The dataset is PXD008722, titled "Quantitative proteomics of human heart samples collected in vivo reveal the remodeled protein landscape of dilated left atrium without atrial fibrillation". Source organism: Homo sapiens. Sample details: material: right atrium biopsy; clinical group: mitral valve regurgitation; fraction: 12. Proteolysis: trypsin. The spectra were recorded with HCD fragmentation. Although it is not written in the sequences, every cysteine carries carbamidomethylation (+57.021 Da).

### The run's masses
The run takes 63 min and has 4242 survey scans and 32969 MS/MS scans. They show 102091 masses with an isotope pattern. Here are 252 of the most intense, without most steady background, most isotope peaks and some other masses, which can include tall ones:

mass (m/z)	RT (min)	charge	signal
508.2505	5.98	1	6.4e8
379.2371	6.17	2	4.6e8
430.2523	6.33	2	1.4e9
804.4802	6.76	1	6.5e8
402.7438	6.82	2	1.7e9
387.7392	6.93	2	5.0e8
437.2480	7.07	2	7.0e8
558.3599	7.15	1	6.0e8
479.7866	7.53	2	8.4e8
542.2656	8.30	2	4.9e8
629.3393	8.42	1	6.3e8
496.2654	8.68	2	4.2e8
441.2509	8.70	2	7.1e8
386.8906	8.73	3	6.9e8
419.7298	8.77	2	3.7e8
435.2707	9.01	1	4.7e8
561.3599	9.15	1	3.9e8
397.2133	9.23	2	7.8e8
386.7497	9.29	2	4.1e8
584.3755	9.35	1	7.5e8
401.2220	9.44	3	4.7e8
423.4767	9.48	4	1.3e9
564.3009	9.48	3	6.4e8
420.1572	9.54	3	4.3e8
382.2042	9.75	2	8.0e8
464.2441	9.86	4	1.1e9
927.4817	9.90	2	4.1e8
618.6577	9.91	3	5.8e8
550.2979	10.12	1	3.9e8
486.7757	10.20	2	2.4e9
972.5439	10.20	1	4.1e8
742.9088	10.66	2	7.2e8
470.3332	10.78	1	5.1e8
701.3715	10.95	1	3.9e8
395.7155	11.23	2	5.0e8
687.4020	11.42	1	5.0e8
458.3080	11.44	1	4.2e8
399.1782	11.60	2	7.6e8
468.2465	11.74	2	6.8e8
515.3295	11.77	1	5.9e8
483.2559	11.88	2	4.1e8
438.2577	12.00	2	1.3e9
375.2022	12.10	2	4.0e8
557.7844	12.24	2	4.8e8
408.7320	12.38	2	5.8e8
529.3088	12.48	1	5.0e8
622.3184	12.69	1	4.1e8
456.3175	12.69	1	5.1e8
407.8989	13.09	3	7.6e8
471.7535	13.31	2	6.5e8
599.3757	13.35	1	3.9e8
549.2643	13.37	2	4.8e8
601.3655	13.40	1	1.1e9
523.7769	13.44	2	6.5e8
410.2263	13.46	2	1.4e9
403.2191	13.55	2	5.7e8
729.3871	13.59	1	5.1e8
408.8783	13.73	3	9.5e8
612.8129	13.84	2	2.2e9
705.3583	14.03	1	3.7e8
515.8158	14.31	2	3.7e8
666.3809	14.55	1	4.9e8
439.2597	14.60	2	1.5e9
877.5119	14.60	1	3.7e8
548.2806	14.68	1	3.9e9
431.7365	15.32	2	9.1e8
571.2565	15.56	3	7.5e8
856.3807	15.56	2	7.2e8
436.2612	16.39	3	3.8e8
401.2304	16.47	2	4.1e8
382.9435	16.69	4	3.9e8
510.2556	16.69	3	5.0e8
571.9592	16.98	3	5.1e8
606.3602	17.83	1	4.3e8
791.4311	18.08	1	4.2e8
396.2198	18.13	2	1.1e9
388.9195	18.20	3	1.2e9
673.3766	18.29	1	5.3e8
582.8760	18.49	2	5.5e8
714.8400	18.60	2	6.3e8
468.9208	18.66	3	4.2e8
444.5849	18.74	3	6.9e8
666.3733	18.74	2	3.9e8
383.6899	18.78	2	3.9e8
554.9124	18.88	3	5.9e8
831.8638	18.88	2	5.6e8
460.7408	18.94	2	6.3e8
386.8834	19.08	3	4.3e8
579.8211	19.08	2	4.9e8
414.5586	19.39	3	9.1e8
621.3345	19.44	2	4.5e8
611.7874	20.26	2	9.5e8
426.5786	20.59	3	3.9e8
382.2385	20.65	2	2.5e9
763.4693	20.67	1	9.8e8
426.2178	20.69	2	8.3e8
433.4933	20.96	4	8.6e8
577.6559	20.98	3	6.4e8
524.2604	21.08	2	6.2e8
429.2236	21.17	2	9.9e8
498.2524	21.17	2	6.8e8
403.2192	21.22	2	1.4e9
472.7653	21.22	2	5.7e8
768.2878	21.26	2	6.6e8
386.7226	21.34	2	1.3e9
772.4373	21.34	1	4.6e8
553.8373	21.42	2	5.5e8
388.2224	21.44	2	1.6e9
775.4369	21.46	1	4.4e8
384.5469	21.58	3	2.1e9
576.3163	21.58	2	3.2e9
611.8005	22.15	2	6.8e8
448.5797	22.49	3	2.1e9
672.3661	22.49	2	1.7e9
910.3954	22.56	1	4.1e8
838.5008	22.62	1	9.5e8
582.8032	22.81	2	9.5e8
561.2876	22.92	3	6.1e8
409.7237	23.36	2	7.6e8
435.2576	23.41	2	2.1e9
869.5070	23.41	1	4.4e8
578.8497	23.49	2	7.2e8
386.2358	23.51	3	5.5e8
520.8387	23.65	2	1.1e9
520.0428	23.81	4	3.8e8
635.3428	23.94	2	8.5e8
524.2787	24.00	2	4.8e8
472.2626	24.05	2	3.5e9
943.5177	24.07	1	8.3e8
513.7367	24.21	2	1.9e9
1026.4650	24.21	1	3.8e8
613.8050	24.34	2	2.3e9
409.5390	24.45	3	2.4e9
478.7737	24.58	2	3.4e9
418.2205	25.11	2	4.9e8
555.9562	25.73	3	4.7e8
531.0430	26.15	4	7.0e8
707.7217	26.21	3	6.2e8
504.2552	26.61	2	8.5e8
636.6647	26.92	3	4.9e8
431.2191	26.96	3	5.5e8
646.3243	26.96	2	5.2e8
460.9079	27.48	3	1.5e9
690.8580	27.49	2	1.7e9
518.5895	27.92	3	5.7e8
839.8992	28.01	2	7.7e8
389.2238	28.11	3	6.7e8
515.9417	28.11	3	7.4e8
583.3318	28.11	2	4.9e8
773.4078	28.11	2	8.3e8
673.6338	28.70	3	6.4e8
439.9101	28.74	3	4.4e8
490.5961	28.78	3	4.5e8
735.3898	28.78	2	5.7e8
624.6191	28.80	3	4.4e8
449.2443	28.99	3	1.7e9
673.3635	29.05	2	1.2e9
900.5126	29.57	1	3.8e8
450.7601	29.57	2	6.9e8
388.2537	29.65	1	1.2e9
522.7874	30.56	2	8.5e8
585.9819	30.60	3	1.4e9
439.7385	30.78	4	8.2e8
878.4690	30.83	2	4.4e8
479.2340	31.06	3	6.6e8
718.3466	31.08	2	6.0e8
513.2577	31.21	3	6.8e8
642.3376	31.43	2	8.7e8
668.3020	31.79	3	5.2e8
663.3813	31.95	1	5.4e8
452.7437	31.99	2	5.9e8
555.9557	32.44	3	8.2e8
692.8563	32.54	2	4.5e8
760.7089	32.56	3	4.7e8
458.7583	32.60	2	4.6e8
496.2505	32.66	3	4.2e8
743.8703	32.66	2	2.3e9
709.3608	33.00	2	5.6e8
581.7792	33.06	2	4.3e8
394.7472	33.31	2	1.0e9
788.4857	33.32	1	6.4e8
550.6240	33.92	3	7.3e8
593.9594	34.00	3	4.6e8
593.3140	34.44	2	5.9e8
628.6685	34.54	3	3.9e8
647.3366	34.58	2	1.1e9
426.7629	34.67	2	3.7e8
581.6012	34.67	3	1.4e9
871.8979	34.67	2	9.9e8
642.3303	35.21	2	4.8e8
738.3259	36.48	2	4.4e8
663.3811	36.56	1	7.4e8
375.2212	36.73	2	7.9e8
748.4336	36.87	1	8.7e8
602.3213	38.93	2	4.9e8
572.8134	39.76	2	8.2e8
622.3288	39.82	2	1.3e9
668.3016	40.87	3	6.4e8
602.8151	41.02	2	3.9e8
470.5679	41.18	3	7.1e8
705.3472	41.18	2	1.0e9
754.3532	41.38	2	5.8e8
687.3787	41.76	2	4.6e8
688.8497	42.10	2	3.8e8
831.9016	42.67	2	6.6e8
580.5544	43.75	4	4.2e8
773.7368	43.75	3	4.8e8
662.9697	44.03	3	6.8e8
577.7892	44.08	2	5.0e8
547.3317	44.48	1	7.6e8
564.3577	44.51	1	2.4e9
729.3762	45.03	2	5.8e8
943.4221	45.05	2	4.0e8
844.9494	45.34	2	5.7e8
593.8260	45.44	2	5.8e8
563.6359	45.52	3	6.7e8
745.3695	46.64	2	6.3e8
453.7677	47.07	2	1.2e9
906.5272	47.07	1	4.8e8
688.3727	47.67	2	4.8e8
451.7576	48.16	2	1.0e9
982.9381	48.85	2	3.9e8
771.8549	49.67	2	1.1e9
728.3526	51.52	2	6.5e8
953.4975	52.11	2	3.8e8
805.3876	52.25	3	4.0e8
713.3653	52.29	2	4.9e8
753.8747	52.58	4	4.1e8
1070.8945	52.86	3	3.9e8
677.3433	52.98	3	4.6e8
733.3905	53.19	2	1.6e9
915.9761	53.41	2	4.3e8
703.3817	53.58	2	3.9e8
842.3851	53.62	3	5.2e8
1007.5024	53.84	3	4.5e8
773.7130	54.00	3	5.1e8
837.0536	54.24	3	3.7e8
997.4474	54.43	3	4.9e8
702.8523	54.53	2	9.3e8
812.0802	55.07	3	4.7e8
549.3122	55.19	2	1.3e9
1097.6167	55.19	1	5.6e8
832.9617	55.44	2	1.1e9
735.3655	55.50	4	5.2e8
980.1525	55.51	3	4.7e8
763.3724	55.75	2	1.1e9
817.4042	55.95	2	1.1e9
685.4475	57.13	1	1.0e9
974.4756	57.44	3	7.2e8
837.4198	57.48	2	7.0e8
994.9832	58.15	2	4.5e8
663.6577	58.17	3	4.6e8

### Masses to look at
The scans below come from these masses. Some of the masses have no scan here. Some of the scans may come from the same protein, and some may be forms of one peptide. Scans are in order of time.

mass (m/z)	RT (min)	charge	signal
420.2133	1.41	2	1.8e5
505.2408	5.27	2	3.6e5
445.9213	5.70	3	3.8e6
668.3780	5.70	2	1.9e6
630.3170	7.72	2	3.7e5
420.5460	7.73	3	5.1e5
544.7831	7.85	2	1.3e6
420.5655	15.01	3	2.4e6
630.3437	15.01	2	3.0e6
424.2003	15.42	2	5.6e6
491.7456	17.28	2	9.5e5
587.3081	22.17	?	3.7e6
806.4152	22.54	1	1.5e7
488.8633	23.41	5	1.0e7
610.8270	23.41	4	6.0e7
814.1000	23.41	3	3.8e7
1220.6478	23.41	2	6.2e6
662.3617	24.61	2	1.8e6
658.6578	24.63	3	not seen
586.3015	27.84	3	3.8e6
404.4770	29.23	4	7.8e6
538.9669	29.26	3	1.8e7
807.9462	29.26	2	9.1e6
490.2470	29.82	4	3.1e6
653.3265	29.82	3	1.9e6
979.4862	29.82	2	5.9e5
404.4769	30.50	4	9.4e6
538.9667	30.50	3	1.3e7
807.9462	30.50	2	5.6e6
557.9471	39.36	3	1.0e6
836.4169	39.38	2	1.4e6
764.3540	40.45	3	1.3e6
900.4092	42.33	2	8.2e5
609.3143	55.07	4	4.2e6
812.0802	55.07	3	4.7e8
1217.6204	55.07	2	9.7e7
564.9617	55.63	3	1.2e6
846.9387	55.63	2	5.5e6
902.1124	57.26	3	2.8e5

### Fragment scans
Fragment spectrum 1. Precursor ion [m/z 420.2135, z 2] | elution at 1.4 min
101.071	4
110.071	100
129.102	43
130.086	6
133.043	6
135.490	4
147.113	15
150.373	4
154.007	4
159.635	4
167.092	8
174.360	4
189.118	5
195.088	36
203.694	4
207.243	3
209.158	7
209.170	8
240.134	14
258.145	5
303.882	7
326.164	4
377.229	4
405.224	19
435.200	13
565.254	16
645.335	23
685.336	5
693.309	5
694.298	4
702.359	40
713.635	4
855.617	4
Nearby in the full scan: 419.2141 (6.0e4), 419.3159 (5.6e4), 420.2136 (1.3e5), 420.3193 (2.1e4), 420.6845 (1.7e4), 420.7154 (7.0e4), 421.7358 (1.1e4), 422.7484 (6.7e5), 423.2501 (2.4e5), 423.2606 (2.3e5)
What each peak is: imm H 110.071, y1-H2O 129.102, y6 702.359, b2 195.088, y5 645.335, b4 405.224, b5 565.254, y1 147.113, y3 435.200, a2 167.092, imm C(cam) 133.043, y1-NH3 130.086, b6 693.309, y6-NH3 685.336, y2-NH3 258.145, a4 377.229, imm Q 101.071
Leading candidate: HGPICQK, 0.99

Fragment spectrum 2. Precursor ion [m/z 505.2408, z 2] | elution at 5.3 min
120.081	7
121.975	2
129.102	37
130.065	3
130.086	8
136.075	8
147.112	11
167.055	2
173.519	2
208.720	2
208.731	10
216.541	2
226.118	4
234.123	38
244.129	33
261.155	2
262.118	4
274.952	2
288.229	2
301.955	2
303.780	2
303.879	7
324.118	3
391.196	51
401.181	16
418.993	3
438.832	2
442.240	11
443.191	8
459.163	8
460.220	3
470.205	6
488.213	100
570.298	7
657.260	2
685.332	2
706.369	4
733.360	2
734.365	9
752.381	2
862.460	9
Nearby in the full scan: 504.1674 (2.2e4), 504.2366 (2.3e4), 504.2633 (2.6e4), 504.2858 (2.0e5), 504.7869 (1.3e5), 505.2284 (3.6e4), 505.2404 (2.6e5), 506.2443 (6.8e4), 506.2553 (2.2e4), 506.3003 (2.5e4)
What each peak is: no ion series assigned
Leading candidate: no peptide assigned

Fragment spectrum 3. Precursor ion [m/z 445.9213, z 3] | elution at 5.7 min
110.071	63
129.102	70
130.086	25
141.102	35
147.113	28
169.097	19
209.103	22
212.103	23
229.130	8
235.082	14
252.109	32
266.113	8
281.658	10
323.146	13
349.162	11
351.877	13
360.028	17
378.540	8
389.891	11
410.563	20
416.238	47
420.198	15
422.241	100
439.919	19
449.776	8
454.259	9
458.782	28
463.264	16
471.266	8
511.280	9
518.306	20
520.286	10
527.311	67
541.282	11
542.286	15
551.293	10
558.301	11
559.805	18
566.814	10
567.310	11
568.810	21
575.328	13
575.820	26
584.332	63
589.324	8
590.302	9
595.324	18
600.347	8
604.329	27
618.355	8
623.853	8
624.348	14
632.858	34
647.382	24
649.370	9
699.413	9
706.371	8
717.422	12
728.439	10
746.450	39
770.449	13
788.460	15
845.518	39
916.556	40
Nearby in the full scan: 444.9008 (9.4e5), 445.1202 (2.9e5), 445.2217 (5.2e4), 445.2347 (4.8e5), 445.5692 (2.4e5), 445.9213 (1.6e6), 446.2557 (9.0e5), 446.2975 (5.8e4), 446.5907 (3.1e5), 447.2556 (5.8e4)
What each peak is: y11 3+ 422.241, y1-H2O 129.102, y9 2+ 527.311, y10 2+ 584.332, imm H 110.071, y8 916.556, y6 746.450, y7 845.518, a2 141.102, y11 2+ 632.858, NH internal 252.109, y1 147.113, y8 2+ 458.782, y10-NH3 2+ 575.820, y1-NH3 130.086, y5 647.382, PN internal 212.103, HA internal 209.103, y9-H2O 2+ 518.306, b2 169.097, precursor-H2O 3+ 439.919, b11 2+ 595.324, b4 420.198, y11-NH3 2+ 624.348, NHA internal 323.146, y9 3+ 351.877, y10-H2O 2+ 575.328, y10 3+ 389.891, PNH internal 349.162, y6-H2O 728.439, b6 590.302, b3-NH3 266.113, y8-H2O 2+ 449.776, y11-H2O 2+ 623.853
Leading candidate: APNHAVVTRKDK, 0.99

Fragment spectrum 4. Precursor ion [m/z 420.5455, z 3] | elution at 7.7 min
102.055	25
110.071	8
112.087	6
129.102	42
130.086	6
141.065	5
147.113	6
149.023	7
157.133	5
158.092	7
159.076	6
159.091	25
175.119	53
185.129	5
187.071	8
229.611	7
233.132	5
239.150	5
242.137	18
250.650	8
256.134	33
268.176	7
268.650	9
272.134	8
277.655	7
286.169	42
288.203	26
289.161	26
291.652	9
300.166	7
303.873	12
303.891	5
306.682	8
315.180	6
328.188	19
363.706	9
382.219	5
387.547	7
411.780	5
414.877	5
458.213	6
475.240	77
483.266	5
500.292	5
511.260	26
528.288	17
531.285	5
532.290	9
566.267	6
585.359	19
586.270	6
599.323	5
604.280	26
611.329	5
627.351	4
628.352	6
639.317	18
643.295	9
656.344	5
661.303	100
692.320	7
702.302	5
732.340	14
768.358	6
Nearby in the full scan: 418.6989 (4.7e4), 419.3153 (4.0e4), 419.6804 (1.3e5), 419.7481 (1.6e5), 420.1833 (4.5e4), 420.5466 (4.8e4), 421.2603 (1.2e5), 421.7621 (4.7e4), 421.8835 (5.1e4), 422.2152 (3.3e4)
What each peak is: y5 661.303, y3 475.240, y1 175.119, b4-NH3 2+ 256.134, y2 289.161, y4 604.280, b4-NH3 511.260, imm W 159.091, imm E 102.055, b6-NH3 639.317, b4 528.288, y6 732.340, b5-NH3 2+ 291.652, y5-H2O 643.295, GE internal 187.071, y2-NH3 272.134, b5 2+ 300.166, b2-NH3 268.176, y3-NH3 2+ 229.611, y1-NH3 158.092, y9 2+ 566.267, GE-CO internal 159.076, y3-NH3 458.213, a6 628.352, y4-H2O 586.270, imm R-NH3 112.087, b7-NH3 768.358, b6 656.344, a4 500.292, b5 599.323, b3-NH3 382.219
Leading candidate: KRNEAGEWNR, 0.99

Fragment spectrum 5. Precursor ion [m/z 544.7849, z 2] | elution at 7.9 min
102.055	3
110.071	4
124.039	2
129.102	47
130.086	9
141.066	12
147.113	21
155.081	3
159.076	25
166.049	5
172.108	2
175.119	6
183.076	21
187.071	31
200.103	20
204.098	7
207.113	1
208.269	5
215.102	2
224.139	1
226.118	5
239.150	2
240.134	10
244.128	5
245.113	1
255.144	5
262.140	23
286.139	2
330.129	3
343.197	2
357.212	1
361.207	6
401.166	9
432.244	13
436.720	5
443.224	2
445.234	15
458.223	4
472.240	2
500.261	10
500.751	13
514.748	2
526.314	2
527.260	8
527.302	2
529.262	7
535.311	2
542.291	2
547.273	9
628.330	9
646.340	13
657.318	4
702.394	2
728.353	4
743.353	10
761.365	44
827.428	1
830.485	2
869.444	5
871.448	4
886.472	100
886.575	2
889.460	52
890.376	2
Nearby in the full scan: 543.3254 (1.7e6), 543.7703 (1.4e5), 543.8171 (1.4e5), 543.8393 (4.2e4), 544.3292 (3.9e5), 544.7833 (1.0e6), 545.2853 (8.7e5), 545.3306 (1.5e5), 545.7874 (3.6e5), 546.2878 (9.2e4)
What each peak is: y8 889.460, y1-H2O 129.102, y7 761.365, DA internal 187.071, DA-CO internal 159.076, y2 262.140, b2-NH3 183.076, y1 147.113, b2 200.103, y8 2+ 445.234, y6 646.340, y9-NH3 2+ 500.751, y4 432.244, y7-H2O 743.353, y9-H2O 2+ 500.261, y5 547.273, y6-H2O 628.330, y1-NH3 130.086, DVDA internal 401.166, y5-H2O 529.262, y3 361.207, y2-H2O 244.128, y8-NH3 2+ 436.720, b7 728.353, b6 657.318, y8-H2O 871.448, KDVD internal 458.223, DVD internal 330.129, b4 443.224, y3-H2O 343.197, VDA internal 286.139, a2 172.108, b5 542.291, DV internal 215.102, y2-NH3 245.113, b8 827.428
Leading candidate: AQKDVDAVDK, 0.99

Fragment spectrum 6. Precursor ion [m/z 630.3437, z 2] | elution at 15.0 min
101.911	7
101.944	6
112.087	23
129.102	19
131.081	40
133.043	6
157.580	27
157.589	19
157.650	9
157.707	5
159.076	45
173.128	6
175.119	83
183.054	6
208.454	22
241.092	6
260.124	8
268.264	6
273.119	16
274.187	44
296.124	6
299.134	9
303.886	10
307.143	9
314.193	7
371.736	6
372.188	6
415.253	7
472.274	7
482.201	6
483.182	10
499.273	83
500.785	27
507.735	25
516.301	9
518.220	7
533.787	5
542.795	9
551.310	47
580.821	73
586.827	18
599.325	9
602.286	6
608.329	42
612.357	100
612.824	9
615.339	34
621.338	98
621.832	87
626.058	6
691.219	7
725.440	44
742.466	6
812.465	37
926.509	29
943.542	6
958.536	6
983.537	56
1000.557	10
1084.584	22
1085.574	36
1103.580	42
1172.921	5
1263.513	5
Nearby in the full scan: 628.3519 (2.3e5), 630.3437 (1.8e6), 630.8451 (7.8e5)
What each peak is: y5-NH3 612.357, precursor-H2O 2+ 621.338, precursor-NH3 2+ 621.832, y1 175.119, y4-NH3 499.273, y9-NH3 983.537, y10 2+ 551.310, b2 159.076, y6-NH3 725.440, a2 131.081, y7-NH3 812.465, b11 1085.574, y8-NH3 926.509, y9 2+ 500.785, imm R-NH3 112.087, y10-NH3 1084.584, y11 2+ 586.827, TGN internal 273.119, y9 1000.557, y4 516.301, b4-H2O 299.134, y10-NH3 2+ 542.795, b3 260.124, y8 2+ 472.274, y2-NH3 314.193, b6 518.220, y7 2+ 415.253, y8 943.542, y6 2+ 371.736, y6 742.466, GNSI internal 372.188
Leading candidate: SATGNSILGQRR, 0.99

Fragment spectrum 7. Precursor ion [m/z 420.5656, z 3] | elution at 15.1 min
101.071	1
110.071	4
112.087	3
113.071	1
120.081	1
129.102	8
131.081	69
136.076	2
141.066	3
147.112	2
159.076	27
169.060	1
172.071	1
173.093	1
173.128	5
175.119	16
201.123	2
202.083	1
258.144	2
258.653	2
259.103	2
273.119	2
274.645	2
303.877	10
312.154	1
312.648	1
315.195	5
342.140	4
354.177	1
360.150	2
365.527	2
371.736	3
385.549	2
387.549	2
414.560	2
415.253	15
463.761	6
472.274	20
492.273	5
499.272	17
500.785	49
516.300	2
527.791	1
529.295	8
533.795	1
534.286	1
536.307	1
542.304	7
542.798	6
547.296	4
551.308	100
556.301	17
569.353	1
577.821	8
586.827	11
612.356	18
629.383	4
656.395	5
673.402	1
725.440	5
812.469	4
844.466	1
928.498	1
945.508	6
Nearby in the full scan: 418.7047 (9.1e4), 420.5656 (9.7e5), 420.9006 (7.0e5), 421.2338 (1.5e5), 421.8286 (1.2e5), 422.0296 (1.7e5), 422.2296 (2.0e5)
Same neutral mass as scan 6, at another charge and at about the same time. Recurring here: that scan's y1, y4, y6 2+, y7 2+, y8 2+, y9 2+, y10 2+ and y11 2+.
What each peak is: y10 2+ 551.308, a2 131.081, y9 2+ 500.785, b2 159.076, y8 2+ 472.274, y5-NH3 612.356, y4-NH3 499.272, y1 175.119, y7 2+ 415.253, y11 2+ 586.827, y11-H2O 2+ 577.821, y10-H2O 2+ 542.304, y8-NH3 2+ 463.761, y10-NH3 2+ 542.798, y5 2+ 315.195, y9-NH3 2+ 492.273, SI-CO internal 173.128, y6-NH3 725.440, y7-NH3 812.469, y5 629.383, imm R-NH3 112.087, b2-H2O 141.066, y6 2+ 371.736, y4 2+ 258.653, y4 516.300, SI internal 201.123, TGNS internal 360.150, precursor-H2O 3+ 414.560, TGN internal 273.119, GNS internal 259.103, b11-H2O 2+ 534.286, NS internal 202.083, GN internal 172.071, AT internal 173.093, imm Q 101.071
Leading candidate: SATGNSILGQRR, 0.99

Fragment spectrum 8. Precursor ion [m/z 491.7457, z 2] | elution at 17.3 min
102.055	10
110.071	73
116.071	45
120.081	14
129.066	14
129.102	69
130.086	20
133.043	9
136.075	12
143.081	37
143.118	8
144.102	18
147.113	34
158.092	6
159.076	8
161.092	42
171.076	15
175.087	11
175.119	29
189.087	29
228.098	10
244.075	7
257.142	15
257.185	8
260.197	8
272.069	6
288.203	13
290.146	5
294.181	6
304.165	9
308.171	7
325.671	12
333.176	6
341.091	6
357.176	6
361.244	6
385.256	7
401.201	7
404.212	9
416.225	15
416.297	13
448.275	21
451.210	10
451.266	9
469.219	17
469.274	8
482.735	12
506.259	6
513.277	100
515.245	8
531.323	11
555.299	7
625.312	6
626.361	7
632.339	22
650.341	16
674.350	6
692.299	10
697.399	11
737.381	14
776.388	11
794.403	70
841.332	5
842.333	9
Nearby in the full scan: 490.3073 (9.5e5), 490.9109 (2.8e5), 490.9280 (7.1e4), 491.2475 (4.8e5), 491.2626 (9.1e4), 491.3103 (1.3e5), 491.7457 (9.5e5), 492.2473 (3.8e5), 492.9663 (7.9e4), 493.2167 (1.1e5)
What each peak is: y7 794.403, y1-H2O 129.102, a2 161.092, y1 147.113, b2 189.087, y5-H2O 632.339, y4 448.275, y1-NH3 130.086, b2-H2O 171.076, y6 737.381, precursor-H2O 2+ 482.735, y7-H2O 776.388, b3-H2O 228.098, y2 260.197, y3 361.244
Leading candidate: STGSW(+15.99)STLK, 0.75

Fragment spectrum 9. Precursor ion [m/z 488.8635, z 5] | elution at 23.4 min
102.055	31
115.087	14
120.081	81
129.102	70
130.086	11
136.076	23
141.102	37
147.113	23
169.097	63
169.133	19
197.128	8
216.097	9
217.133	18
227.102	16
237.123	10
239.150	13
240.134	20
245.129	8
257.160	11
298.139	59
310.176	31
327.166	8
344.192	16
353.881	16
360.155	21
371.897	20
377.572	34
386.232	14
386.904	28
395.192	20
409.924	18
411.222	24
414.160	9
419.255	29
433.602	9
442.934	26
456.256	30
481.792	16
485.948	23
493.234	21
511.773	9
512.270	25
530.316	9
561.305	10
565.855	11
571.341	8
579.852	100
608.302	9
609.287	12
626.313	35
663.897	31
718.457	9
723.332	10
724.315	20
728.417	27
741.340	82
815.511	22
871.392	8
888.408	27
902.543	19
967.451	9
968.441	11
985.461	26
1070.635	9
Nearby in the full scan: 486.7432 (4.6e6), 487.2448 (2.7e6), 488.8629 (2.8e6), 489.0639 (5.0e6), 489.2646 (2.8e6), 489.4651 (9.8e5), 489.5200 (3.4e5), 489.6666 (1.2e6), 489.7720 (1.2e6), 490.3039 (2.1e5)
What each peak is: b11 2+ 579.852, y6 741.340, b2-H2O 2+ 120.081, y1-H2O 129.102, PA internal 169.097, PAE internal 298.139, PA-CO internal 141.102, y5 626.313, b13 2+ 663.897, imm E 102.055, y2 310.176, b12 3+ 419.255, b11 3+ 386.904, y7 888.408, b14 2+ 728.417, y8 985.461, b13 3+ 442.934, y4 512.270, y3 411.222, imm Y 136.076, b14 3+ 485.948, y1 147.113, PFD internal 360.155, y8 2+ 493.234, b2-NH3 240.134, PAEP internal 395.192, y6-NH3 724.315, PV-CO internal 169.133, PF-CO internal 217.133, EP internal 227.102, b3 344.192, b9 2+ 481.792, b10 3+ 353.881, b2-H2O 239.150, y5-NH3 609.287, b2 257.160, y8-NH3 968.441, y1-NH3 130.086, y6-H2O 723.332, b10 2+ 530.316, y5-H2O 608.302, y8-H2O 967.451, QS internal 216.097, PF internal 245.129, b3-NH3 327.166, b11-NH3 2+ 571.341, PV internal 197.128
Leading candidate: KQSPPKKPAPVPAEPFDNTTYK, 0.99

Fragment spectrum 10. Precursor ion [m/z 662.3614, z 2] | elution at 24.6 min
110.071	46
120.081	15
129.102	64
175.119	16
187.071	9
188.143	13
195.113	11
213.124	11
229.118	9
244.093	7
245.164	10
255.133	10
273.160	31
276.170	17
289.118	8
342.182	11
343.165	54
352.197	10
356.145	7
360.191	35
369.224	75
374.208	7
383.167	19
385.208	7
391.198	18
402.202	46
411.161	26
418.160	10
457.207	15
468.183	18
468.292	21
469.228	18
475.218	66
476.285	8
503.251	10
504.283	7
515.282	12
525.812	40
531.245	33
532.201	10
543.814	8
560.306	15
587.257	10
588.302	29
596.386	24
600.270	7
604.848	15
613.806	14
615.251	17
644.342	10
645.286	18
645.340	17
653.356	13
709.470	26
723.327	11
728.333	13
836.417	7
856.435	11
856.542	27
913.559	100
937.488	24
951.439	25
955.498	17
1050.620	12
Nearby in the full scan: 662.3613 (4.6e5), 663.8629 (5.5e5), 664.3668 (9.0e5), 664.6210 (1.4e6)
What each peak is: y8 913.559, y3 369.224, imm H 110.071, y9 2+ 525.812, y7 856.542, b4 411.161, y6 709.470, y5 596.386, b9-H2O 937.488, y4 468.292, a4 383.167, b5 468.183, b9 955.498, b6 615.251, y1 175.119, imm F 120.081, y11 2+ 604.848, b7 728.333, precursor-H2O 2+ 653.356, y9 1050.620, PP internal 195.113, b8 856.435, a6 587.257, y3-NH3 352.197
Leading candidate: DSAHGFLKVPPR, 0.99

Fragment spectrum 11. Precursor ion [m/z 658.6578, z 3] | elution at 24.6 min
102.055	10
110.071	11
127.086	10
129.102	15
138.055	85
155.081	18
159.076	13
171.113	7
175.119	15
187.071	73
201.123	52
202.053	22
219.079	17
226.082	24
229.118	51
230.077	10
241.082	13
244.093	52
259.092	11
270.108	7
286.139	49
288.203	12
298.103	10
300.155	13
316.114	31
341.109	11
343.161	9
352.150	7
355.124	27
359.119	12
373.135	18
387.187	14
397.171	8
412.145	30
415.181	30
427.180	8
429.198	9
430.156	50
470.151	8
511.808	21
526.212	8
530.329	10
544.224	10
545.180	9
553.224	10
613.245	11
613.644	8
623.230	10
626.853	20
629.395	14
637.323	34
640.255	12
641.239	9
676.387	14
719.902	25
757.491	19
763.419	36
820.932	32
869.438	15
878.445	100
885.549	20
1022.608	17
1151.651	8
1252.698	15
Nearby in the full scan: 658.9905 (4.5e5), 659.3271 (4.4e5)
What each peak is: y15 2+ 878.445, y13 2+ 763.419, precursor-CH4SO 3+ 637.323, y14 2+ 820.932, y12 2+ 719.902, y8 2+ 511.808, y10 2+ 626.853, y7 885.549, y6 757.491, b2-CH4SO 155.081, b2 219.079, y8 1022.608, y10 1252.698, y15-H2O 2+ 869.438, y1 175.119, y5 629.395, y11 2+ 676.387, y2 288.203, imm H 110.071, imm E 102.055, y4 530.329, y9 1151.651, b3-CH4SO 270.108
Leading candidate: AM(+15.99)DDSSVTEHQKVELLR, 0.99

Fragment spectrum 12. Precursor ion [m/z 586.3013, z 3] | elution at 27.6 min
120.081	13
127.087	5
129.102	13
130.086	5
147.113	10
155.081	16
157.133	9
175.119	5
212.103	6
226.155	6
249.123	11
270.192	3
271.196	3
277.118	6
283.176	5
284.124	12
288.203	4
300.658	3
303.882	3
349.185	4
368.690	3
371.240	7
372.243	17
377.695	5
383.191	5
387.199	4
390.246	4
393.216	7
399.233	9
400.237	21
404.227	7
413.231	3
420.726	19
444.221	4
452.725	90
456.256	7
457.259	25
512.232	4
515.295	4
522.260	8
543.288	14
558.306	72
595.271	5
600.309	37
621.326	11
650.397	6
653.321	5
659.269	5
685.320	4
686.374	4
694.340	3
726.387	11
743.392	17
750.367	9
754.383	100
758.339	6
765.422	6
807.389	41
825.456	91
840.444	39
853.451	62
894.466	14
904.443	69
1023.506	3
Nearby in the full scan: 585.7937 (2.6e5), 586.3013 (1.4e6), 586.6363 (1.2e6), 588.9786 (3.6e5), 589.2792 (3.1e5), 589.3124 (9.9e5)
What each peak is: b8 754.383, a9 825.456, y8 2+ 452.725, y8 904.443, b9 853.451, y7 807.389, y8-CH4SO 840.444, b6 600.309, y8-CH4SO 2+ 420.726, y7-CH4SO 743.392, GP internal 155.081, b5 543.288, y1-H2O 129.102, PGE internal 284.124, y5 621.326, a8 726.387, y1 147.113, y6 750.367, y4 522.260, y3 393.216, GPG internal 212.103, VPGE internal 383.191, PGEVEM(+15.99) internal 659.269, GP-CO internal 127.087, y1-NH3 130.086, b8 2+ 377.695, PGEVE internal 512.232, b7 2+ 349.185, b4 444.221, b3 387.199, a5 515.295, y6-CH4SO 686.374, b6 2+ 300.658, b8-H2O 2+ 368.690
Leading candidate: RTEGVGPGVPGEVEM(+15.99)VK, 0.99

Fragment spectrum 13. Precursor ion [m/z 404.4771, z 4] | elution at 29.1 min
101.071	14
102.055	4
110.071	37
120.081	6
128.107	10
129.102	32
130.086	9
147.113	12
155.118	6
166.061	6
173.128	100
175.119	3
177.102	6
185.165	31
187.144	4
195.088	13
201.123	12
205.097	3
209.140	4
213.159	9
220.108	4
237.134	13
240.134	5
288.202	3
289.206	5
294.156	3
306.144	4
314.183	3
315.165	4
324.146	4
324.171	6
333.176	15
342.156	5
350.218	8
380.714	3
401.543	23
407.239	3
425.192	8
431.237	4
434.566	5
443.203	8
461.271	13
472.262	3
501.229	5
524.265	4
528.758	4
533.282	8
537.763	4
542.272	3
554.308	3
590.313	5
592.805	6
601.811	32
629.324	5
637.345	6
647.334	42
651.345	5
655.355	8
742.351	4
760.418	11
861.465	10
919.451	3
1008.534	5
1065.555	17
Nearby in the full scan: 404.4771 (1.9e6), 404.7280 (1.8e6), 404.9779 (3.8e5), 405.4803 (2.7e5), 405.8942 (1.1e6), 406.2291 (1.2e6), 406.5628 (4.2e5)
What each peak is: a2 173.128, y6 647.334, imm H 110.071, y11 2+ 601.811, y1-H2O 129.102, VI-CO internal 185.165, y11 3+ 401.543, y10 1065.555, y3 333.176, y4 461.271, HG internal 195.088, VH internal 237.134, b2 201.123, y1 147.113, y7 760.418, y8 861.465, VI internal 213.159, y1-NH3 130.086, y10 2+ 533.282, IVH internal 350.218, HGFT internal 443.203, y6 2+ 324.171, GF-CO internal 177.102, imm F 120.081, y11-H2O 2+ 592.805, y12 3+ 434.566, y9 1008.534, y12 2+ 651.345, y5 590.313, y6-H2O 629.324, HGF internal 342.156, GFT internal 306.144, y3-H2O 315.165, y8 2+ 431.237, VH-CO internal 209.140, imm E 102.055, GF internal 205.097, y7 2+ 380.714, IVHG internal 407.239, y13 3+ 472.262, VHG internal 294.156
Leading candidate: TVIVHGFTLGEKGEK, 0.99

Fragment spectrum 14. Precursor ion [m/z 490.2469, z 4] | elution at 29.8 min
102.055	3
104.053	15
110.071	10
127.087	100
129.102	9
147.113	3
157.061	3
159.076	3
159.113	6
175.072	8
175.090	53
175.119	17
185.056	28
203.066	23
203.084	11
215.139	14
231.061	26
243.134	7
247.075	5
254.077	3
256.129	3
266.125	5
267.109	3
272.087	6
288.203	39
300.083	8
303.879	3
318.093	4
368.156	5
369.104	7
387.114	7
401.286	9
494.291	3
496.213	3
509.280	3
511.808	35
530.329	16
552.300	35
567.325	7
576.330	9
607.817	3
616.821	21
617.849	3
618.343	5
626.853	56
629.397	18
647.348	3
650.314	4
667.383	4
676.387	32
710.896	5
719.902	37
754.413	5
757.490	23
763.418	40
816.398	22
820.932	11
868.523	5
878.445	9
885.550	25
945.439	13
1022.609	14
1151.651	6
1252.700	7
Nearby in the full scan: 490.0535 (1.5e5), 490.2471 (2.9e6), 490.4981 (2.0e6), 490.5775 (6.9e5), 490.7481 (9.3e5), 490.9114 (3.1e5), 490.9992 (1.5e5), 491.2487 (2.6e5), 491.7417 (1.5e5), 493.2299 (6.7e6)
Compared with scan 11, this peptide measures about 15.99 Da lighter. Recurring here: scan 11's y9, y10, y10 2+, y11 2+, y12 2+, y13 2+, y14 2+ and y15 2+. Shifted by that mass: that scan's b2 to 203.084.
What each peak is: y10 2+ 626.853, a2 175.090, y13 2+ 763.418, y2 288.203, y12 2+ 719.902, y8 2+ 511.808, y11 2+ 676.387, DS-H2O internal 185.056, DD internal 231.061, y7 885.550, DS internal 203.066, y6 757.490, y5 629.397, y1 175.119, y4 530.329, imm M 104.053, EL-CO internal 215.139, y8 1022.609, y14 2+ 820.932, b2 203.084, imm H 110.071, y9 2+ 576.330, y3 401.286, y15 2+ 878.445, DDS-H2O internal 300.083, SS internal 175.072, y10 1252.700, y9-H2O 2+ 567.325, EL internal 243.134, y9 1151.651, MD internal 247.075, TEH internal 368.156, HQ internal 266.125, y10-NH3 2+ 618.343, y7-NH3 868.523, y12-H2O 2+ 710.896, y13-H2O 2+ 754.413, DDS internal 318.093, y11-H2O 2+ 667.383, imm E 102.055, y10-H2O 2+ 617.849, y13 3+ 509.280, SS-H2O internal 157.061, TEHQ internal 496.213, EH internal 267.109
Leading candidate: AMDDSSVTEHQKVELLR, 0.99

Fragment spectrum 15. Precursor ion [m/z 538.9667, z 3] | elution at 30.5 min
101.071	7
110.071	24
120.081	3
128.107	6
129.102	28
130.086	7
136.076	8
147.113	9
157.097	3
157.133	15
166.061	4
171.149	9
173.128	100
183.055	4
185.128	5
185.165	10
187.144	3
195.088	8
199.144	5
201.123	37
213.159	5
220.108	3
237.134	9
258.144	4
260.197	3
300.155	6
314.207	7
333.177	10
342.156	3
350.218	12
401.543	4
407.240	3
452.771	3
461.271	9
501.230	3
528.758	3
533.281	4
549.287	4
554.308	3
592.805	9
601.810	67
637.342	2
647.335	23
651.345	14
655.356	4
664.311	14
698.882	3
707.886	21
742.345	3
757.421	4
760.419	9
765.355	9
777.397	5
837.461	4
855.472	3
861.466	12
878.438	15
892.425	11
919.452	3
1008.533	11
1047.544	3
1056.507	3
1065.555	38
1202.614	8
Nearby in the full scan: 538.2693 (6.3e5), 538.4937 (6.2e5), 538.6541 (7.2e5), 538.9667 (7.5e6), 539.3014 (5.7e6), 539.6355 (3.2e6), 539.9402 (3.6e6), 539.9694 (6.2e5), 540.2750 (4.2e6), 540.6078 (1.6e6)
Same neutral mass as scan 13, at another charge. The peaks in common include that scan's y6, y7, y8, y9, y10, y10 2+, y11 2+ and y12 2+.
What each peak is: a2 173.128, y11 2+ 601.810, y10 1065.555, b2 201.123, y1-H2O 129.102, imm H 110.071, y6 647.335, y13 2+ 707.886, y12 2+ 651.345, y8 861.466, IVH internal 350.218, y9 1008.533, VI-CO internal 185.165, y3 333.177, y4 461.271, y7 760.419, y11-H2O 2+ 592.805, y1 147.113, VH internal 237.134, y11 1202.614, HG internal 195.088, b3 314.207, y1-NH3 130.086, LGE internal 300.155, VI internal 213.159, y10 2+ 533.281, y14 2+ 757.421, b8-H2O 837.461, y2-H2O 258.144, imm F 120.081, y10-H2O 1047.544, y13-H2O 2+ 698.882, b8 855.472, IVHG internal 407.240, HGF internal 342.156
Leading candidate: TVIVHGFTLGEKGEK, 0.99

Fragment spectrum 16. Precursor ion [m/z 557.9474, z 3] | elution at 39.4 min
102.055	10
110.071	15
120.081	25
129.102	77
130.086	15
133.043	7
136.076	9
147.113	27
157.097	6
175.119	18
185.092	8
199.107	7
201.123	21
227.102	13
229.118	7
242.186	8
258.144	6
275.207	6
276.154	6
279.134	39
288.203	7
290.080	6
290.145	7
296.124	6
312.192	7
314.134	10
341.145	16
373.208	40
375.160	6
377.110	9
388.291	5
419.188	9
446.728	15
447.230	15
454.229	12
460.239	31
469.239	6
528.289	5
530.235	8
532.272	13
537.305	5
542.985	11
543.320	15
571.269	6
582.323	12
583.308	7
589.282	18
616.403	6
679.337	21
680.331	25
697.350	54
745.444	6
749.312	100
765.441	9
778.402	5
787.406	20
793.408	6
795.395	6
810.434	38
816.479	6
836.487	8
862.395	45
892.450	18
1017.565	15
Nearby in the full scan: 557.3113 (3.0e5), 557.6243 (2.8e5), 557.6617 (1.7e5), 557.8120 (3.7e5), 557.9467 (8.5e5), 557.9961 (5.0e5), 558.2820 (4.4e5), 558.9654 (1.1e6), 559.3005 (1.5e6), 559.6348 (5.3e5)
What each peak is: y6 749.312, y1-H2O 129.102, b6 697.350, y7 862.395, y3 373.208, b7 810.434, y4 460.239, y1 147.113, b6-H2O 679.337, a2 201.123, y5 589.282, PEN internal 341.145, y1-NH3 130.086, PE internal 227.102, PENI internal 454.229, imm E 102.055, ESP internal 314.134, CES internal 377.110, SP internal 185.092, LK internal 242.186, imm C(cam) 133.043, b2 229.118, b5 583.308, PE-CO internal 199.107, b7-NH3 793.408, y6 2+ 375.160, ESP-H2O internal 296.124, KPEN internal 469.239, y2 276.154, SP-CO internal 157.097, y5-H2O 571.269, y2-H2O 258.144, CE internal 290.080
Leading candidate: DLKPENILCESPEK, 0.99

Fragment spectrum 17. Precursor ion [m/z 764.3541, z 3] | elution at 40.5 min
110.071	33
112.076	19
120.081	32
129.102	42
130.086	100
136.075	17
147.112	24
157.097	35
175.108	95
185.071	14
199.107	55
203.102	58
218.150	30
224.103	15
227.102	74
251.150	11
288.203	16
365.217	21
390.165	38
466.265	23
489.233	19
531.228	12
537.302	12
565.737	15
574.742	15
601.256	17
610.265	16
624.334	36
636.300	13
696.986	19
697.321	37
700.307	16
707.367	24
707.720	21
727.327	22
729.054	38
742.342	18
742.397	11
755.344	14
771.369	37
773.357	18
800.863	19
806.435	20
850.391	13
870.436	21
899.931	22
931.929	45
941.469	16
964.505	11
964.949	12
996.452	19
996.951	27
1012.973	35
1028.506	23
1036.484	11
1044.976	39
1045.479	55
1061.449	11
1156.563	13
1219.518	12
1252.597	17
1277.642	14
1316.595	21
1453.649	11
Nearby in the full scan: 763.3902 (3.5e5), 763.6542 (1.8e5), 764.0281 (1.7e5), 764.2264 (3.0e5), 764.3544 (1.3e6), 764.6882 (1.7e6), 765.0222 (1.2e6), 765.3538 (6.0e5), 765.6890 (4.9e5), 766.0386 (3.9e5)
What each peak is: y1-NH3 130.086, a2 175.108, PE internal 227.102, b2 203.102, TP internal 199.107, y18 2+ isotope 1045.479, y16 2+ 931.929, y1-H2O 129.102, y18 2+ 1044.976, PEY internal 390.165, y7 771.369, y18 3+ isotope 697.321, y6 624.334, y18-CH4SO 2+ 1012.973, imm H 110.071, imm F 120.081, y2 218.150, y17 2+ isotope 996.951, y1 147.112, y7-CH4SO 707.367, y4 466.265, y10 1028.506, y16-CH4SO 2+ 899.931, y13 2+ 727.327, y12 1316.595, y8 870.436, y3 365.217, y8-CH4SO 806.435, PEYV internal 489.233, y18 3+ 696.986, y17 2+ 996.452, y14 2+ 800.863, PEYVFH internal 773.357, imm Y 136.075, y12-CH4SO 1252.597, y9 941.469, y15 2+ 850.391, PEYVF internal 636.300, y11 1156.563, y5 537.302, y13 1453.649, y10-CH4SO 964.505
Leading candidate: TTPEYVFHCQSAVM(+15.99)SATFAK, 0.99

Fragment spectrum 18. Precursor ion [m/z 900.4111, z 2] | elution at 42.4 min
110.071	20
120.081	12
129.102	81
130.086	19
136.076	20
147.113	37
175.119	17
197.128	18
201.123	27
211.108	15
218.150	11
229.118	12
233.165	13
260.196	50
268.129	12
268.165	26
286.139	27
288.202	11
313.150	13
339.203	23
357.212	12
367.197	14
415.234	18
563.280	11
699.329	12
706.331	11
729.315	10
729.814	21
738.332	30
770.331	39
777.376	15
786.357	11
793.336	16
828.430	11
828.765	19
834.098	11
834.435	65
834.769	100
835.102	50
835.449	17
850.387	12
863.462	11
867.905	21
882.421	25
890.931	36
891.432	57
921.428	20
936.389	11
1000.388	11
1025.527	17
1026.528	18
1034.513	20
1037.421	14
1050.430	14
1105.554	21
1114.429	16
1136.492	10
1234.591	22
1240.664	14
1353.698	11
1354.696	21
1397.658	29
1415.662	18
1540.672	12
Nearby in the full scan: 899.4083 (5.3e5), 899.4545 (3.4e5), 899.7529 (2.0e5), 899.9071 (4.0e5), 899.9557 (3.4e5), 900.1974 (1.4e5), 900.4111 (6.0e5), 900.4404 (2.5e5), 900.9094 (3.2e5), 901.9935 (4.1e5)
What each peak is: y14 2+ 770.331, y14-CH4SO 2+ 738.332, b4 415.234, y1 175.119, y9 1114.429, y9-CH4SO 1050.430, a2 233.165, imm F 120.081, y8 1000.388, y8-CH4SO 936.389
Leading candidate: FIPGSALNGM(+15.99)VEM(+15.99)MDR, 0.40; FIPGSALNGM(+15.99)VEMM(+15.99)DR, 0.30; FIPGSALNGMVEM(+15.99)M(+15.99)DR, 0.20
Too few site-determining ions to place the modification firmly.

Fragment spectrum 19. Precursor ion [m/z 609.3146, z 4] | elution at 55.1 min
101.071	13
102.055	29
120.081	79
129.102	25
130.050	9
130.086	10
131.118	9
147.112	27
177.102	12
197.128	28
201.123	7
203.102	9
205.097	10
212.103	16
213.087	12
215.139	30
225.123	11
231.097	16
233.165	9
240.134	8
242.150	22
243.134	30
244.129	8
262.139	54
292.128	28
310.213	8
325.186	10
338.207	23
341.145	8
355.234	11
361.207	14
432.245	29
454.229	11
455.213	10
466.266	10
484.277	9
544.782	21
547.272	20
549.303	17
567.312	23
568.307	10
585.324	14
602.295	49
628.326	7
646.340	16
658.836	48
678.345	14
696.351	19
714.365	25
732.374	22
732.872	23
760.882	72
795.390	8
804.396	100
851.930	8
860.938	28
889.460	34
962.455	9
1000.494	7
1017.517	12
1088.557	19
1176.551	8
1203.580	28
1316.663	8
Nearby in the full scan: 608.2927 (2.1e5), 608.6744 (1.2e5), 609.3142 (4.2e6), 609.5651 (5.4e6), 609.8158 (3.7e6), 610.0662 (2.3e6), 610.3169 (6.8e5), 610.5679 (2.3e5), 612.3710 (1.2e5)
Against scan 5, this peptide measures about 1345.67 Da heavier. Shared peaks include that scan's y1, y2, y3, y4, y5, y6 and y8.
What each peak is: y15 2+ 804.396, imm F 120.081, y14 2+ 760.882, y2 262.139, y11 2+ 602.295, y12 2+ 658.836, y8 889.460, a2 215.139, b2 243.134, a1 102.055, y4 432.245, y16 2+ 860.938, SGF internal 292.128, y11 1203.580, y1 147.112, y1-H2O 129.102, b6 714.365, b3-H2O 338.207, b5-H2O 567.312, y13 2+ isotope 732.872, y13 2+ 732.374, LQ internal 242.150, y10 2+ 544.782, y5 547.272, y10 1088.557, b6-H2O 696.351, y6 646.340, TE internal 231.097, b5 585.324, y3 361.207, imm Q 101.071, GF-CO internal 177.102, TE-H2O internal 213.087, y9 1017.517, b2-H2O 225.123, LLQ internal 355.234, b4-H2O 466.266, y1-NH3 130.086, GF internal 205.097, TE-CO internal 203.102, b4 484.277, y12 1316.663, y16-H2O 2+ 851.930, y15-H2O 2+ 795.390, y2-H2O 244.129, y9-NH3 1000.494, y6-H2O 628.326, LS internal 201.123
Leading candidate: ELLQTELSGFLDAQKDVDAVDK, 0.99

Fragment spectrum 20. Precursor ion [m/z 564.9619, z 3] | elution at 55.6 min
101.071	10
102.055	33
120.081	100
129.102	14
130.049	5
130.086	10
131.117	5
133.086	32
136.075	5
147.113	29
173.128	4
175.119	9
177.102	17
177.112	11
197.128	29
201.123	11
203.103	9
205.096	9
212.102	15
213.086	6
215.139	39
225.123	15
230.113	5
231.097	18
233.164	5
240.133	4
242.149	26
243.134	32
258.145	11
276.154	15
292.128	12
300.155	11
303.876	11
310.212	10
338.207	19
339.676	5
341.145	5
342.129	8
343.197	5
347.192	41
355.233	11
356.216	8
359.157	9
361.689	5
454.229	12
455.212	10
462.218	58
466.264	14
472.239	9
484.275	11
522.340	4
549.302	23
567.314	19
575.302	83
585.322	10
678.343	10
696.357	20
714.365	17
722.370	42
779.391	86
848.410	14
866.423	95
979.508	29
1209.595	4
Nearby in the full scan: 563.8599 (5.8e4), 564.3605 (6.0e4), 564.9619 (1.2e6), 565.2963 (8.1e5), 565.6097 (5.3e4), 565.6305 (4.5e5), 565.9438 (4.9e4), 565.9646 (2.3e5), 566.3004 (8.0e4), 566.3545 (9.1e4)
Against scan 19, this peptide measures about 741.37 Da lighter. Recurring here: that scan's b2, b4, b5, b6 and y1. Moved by the same mass, divided by the ion's charge: scan 19's y9 to 276.154 (y2 here), y10 to 347.192 (y3 here), y11 to 462.218 (y4 here), y12 to 575.302 (y5 here), y13 2+ to 361.689 (y6 2+ here).
What each peak is: imm F 120.081, y8 866.423, y7 779.391, y5 575.302, y4 462.218, y6 722.370, y3 347.192, a2 215.139, a1 102.055, b2 243.134, y1 147.113, y9 979.508, LQ internal 242.149, b6-H2O 696.357, b5-H2O 567.314, b3-H2O 338.207, TE internal 231.097, b6 714.365, GF-CO internal 177.102, QT-H2O internal 212.102, y2 276.154, b2-H2O 225.123, y1-H2O 129.102, y8-H2O 848.410, b4-H2O 466.264, SGF internal 292.128, y2-H2O 258.145, LDA internal 300.155, LS internal 201.123, b4 484.275, LLQ internal 355.233, imm Q 101.071, y1-NH3 130.086, b5 585.322, LQTE internal 472.239, TE-CO internal 203.103, QTE internal 359.157, GF internal 205.096, b3 356.216, TE-H2O internal 213.086, QT internal 230.113, y6 2+ 361.689, QTE-H2O internal 341.145, LQT internal 343.197, y11 1209.595, LS-CO internal 173.128
Leading candidate: ELLQTELSGFLDAQ(+0.98)K, 0.99

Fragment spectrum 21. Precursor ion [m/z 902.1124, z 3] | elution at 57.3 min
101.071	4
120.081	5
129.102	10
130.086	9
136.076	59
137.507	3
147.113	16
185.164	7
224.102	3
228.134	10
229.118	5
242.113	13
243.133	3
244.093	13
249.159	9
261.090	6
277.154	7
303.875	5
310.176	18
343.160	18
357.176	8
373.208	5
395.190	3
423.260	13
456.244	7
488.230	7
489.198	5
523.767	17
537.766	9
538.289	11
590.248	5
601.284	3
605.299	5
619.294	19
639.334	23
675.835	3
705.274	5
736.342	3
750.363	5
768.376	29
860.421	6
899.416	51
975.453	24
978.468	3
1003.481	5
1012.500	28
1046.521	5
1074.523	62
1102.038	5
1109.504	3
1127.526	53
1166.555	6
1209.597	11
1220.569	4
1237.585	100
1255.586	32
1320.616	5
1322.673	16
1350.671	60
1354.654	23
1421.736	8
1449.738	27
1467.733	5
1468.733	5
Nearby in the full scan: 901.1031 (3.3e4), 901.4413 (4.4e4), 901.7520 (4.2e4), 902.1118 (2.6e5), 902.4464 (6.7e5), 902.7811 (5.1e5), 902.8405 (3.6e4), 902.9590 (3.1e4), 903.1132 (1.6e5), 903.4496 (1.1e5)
What each peak is: b11 1237.585, b10 1074.523, b12 1350.671, imm Y 136.076, y9 1127.526, y7 899.416, y10 1255.586, y6 768.376, y8 1012.500, b13 1449.738, b9 975.453, y11 1354.654, y5 639.334, b11 2+ 619.294, VQD internal 343.160, y2 310.176, a12 1322.673, y1 147.113, QD internal 244.093, b3-H2O 242.113, y3 423.260, a11 1209.597, y4 538.289, VQ internal 228.134, y1-H2O 129.102, b10 2+ 537.766, y1-NH3 130.086, YI-CO internal 249.159, QDL internal 357.176, a13 1421.736, IVQD internal 456.244, b9 2+ 488.230, YI internal 277.154, y19 2+ 1166.555, b8 860.421, ME internal 261.090, DL internal 229.118, y6-H2O 750.363, DLME internal 489.198, y18 2+ 1102.038, b4 373.208, y12 isotope 1468.733, y12 1467.733, imm Q 101.071, b11-NH3 1220.569, LE internal 243.133, b12 2+ 675.835
Leading candidate: ASTLEAMRDVYIVQDLMETDLYK, 0.99

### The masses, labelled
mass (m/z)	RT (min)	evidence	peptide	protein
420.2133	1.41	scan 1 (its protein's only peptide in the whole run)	HGPICQK	ZC2HC1A (rests on one peptide)
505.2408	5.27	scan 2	unassigned	-
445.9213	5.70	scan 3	APNHAVVTRKDK	TF
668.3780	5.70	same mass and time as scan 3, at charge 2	APNHAVVTRKDK	TF
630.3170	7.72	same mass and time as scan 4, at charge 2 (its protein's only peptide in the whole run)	KRNEAGEWNR	CACNB2 (rests on one peptide)
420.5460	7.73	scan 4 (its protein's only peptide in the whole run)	KRNEAGEWNR	CACNB2 (rests on one peptide)
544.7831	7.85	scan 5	AQKDVDAVDK	S100A1
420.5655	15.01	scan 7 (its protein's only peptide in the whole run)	SATGNSILGQRR	GIMAP1 (rests on one peptide)
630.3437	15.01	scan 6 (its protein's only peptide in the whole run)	SATGNSILGQRR	GIMAP1 (rests on one peptide)
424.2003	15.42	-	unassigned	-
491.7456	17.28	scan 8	STGSW(+15.99)STLK (uncertain)	CFB, if the peptide is right
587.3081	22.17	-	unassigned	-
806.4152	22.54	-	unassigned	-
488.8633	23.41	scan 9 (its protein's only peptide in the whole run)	KQSPPKKPAPVPAEPFDNTTYK	NDUFV3 (rests on one peptide)
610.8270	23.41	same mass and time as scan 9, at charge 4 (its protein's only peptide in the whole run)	KQSPPKKPAPVPAEPFDNTTYK	NDUFV3 (rests on one peptide)
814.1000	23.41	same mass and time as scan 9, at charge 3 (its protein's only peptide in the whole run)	KQSPPKKPAPVPAEPFDNTTYK	NDUFV3 (rests on one peptide)
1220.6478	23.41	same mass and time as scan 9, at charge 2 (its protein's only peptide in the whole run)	KQSPPKKPAPVPAEPFDNTTYK	NDUFV3 (rests on one peptide)
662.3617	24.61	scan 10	DSAHGFLKVPPR	TF
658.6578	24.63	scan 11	AM(+15.99)DDSSVTEHQKVELLR	CRAT
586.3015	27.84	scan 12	RTEGVGPGVPGEVEM(+15.99)VK	MAPK3
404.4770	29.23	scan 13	TVIVHGFTLGEKGEK	IARS2
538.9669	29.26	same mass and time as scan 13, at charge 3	TVIVHGFTLGEKGEK	IARS2
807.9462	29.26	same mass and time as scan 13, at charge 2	TVIVHGFTLGEKGEK	IARS2
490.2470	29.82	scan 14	AMDDSSVTEHQKVELLR	CRAT
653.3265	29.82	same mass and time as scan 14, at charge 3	AMDDSSVTEHQKVELLR	CRAT
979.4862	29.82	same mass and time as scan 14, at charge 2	AMDDSSVTEHQKVELLR	CRAT
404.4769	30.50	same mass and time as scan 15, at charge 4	TVIVHGFTLGEKGEK	IARS2
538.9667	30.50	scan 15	TVIVHGFTLGEKGEK	IARS2
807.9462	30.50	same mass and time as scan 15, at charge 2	TVIVHGFTLGEKGEK	IARS2
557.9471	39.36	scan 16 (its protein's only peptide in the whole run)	DLKPENILCESPEK	MKNK1 (rests on one peptide)
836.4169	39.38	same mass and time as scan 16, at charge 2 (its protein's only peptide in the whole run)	DLKPENILCESPEK	MKNK1 (rests on one peptide)
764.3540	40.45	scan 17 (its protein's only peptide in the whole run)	TTPEYVFHCQSAVM(+15.99)SATFAK	DYNC1I2 (rests on one peptide)
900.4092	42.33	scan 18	FIPGSALNGM(+15.99)VEM(+15.99)MDR (site uncertain)	IARS2
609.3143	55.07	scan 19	ELLQTELSGFLDAQKDVDAVDK	S100A1
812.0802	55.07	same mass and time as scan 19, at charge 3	ELLQTELSGFLDAQKDVDAVDK	S100A1
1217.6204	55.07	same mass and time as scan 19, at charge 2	ELLQTELSGFLDAQKDVDAVDK	S100A1
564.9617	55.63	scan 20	ELLQTELSGFLDAQ(+0.98)K	S100A1
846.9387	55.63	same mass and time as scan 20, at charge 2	ELLQTELSGFLDAQ(+0.98)K	S100A1
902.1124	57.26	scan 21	ASTLEAMRDVYIVQDLMETDLYK	MAPK3

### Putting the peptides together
- Scans 3 and 10: 2 peptides of Serotransferrin (TF, P02787). These scans cover residues 316-327 and 601-612 of its 698 residues.
- Scans 5, 19 and 20: 3 peptides of Protein S100-A1 (S100A1, P23297). These scans cover residues 36-57 of its 94 residues.
- Scans 12 and 21: 2 peptides of Mitogen-activated protein kinase 3 (MAPK3, P27361). These scans cover residues 16-32 and 109-131 of its 379 residues.
- Scans 13, 15 and 18: 2 peptides of Isoleucine--tRNA ligase, mitochondrial (IARS2, Q9NSE4). These scans cover residues 501-516 and 650-664 of its 1012 residues.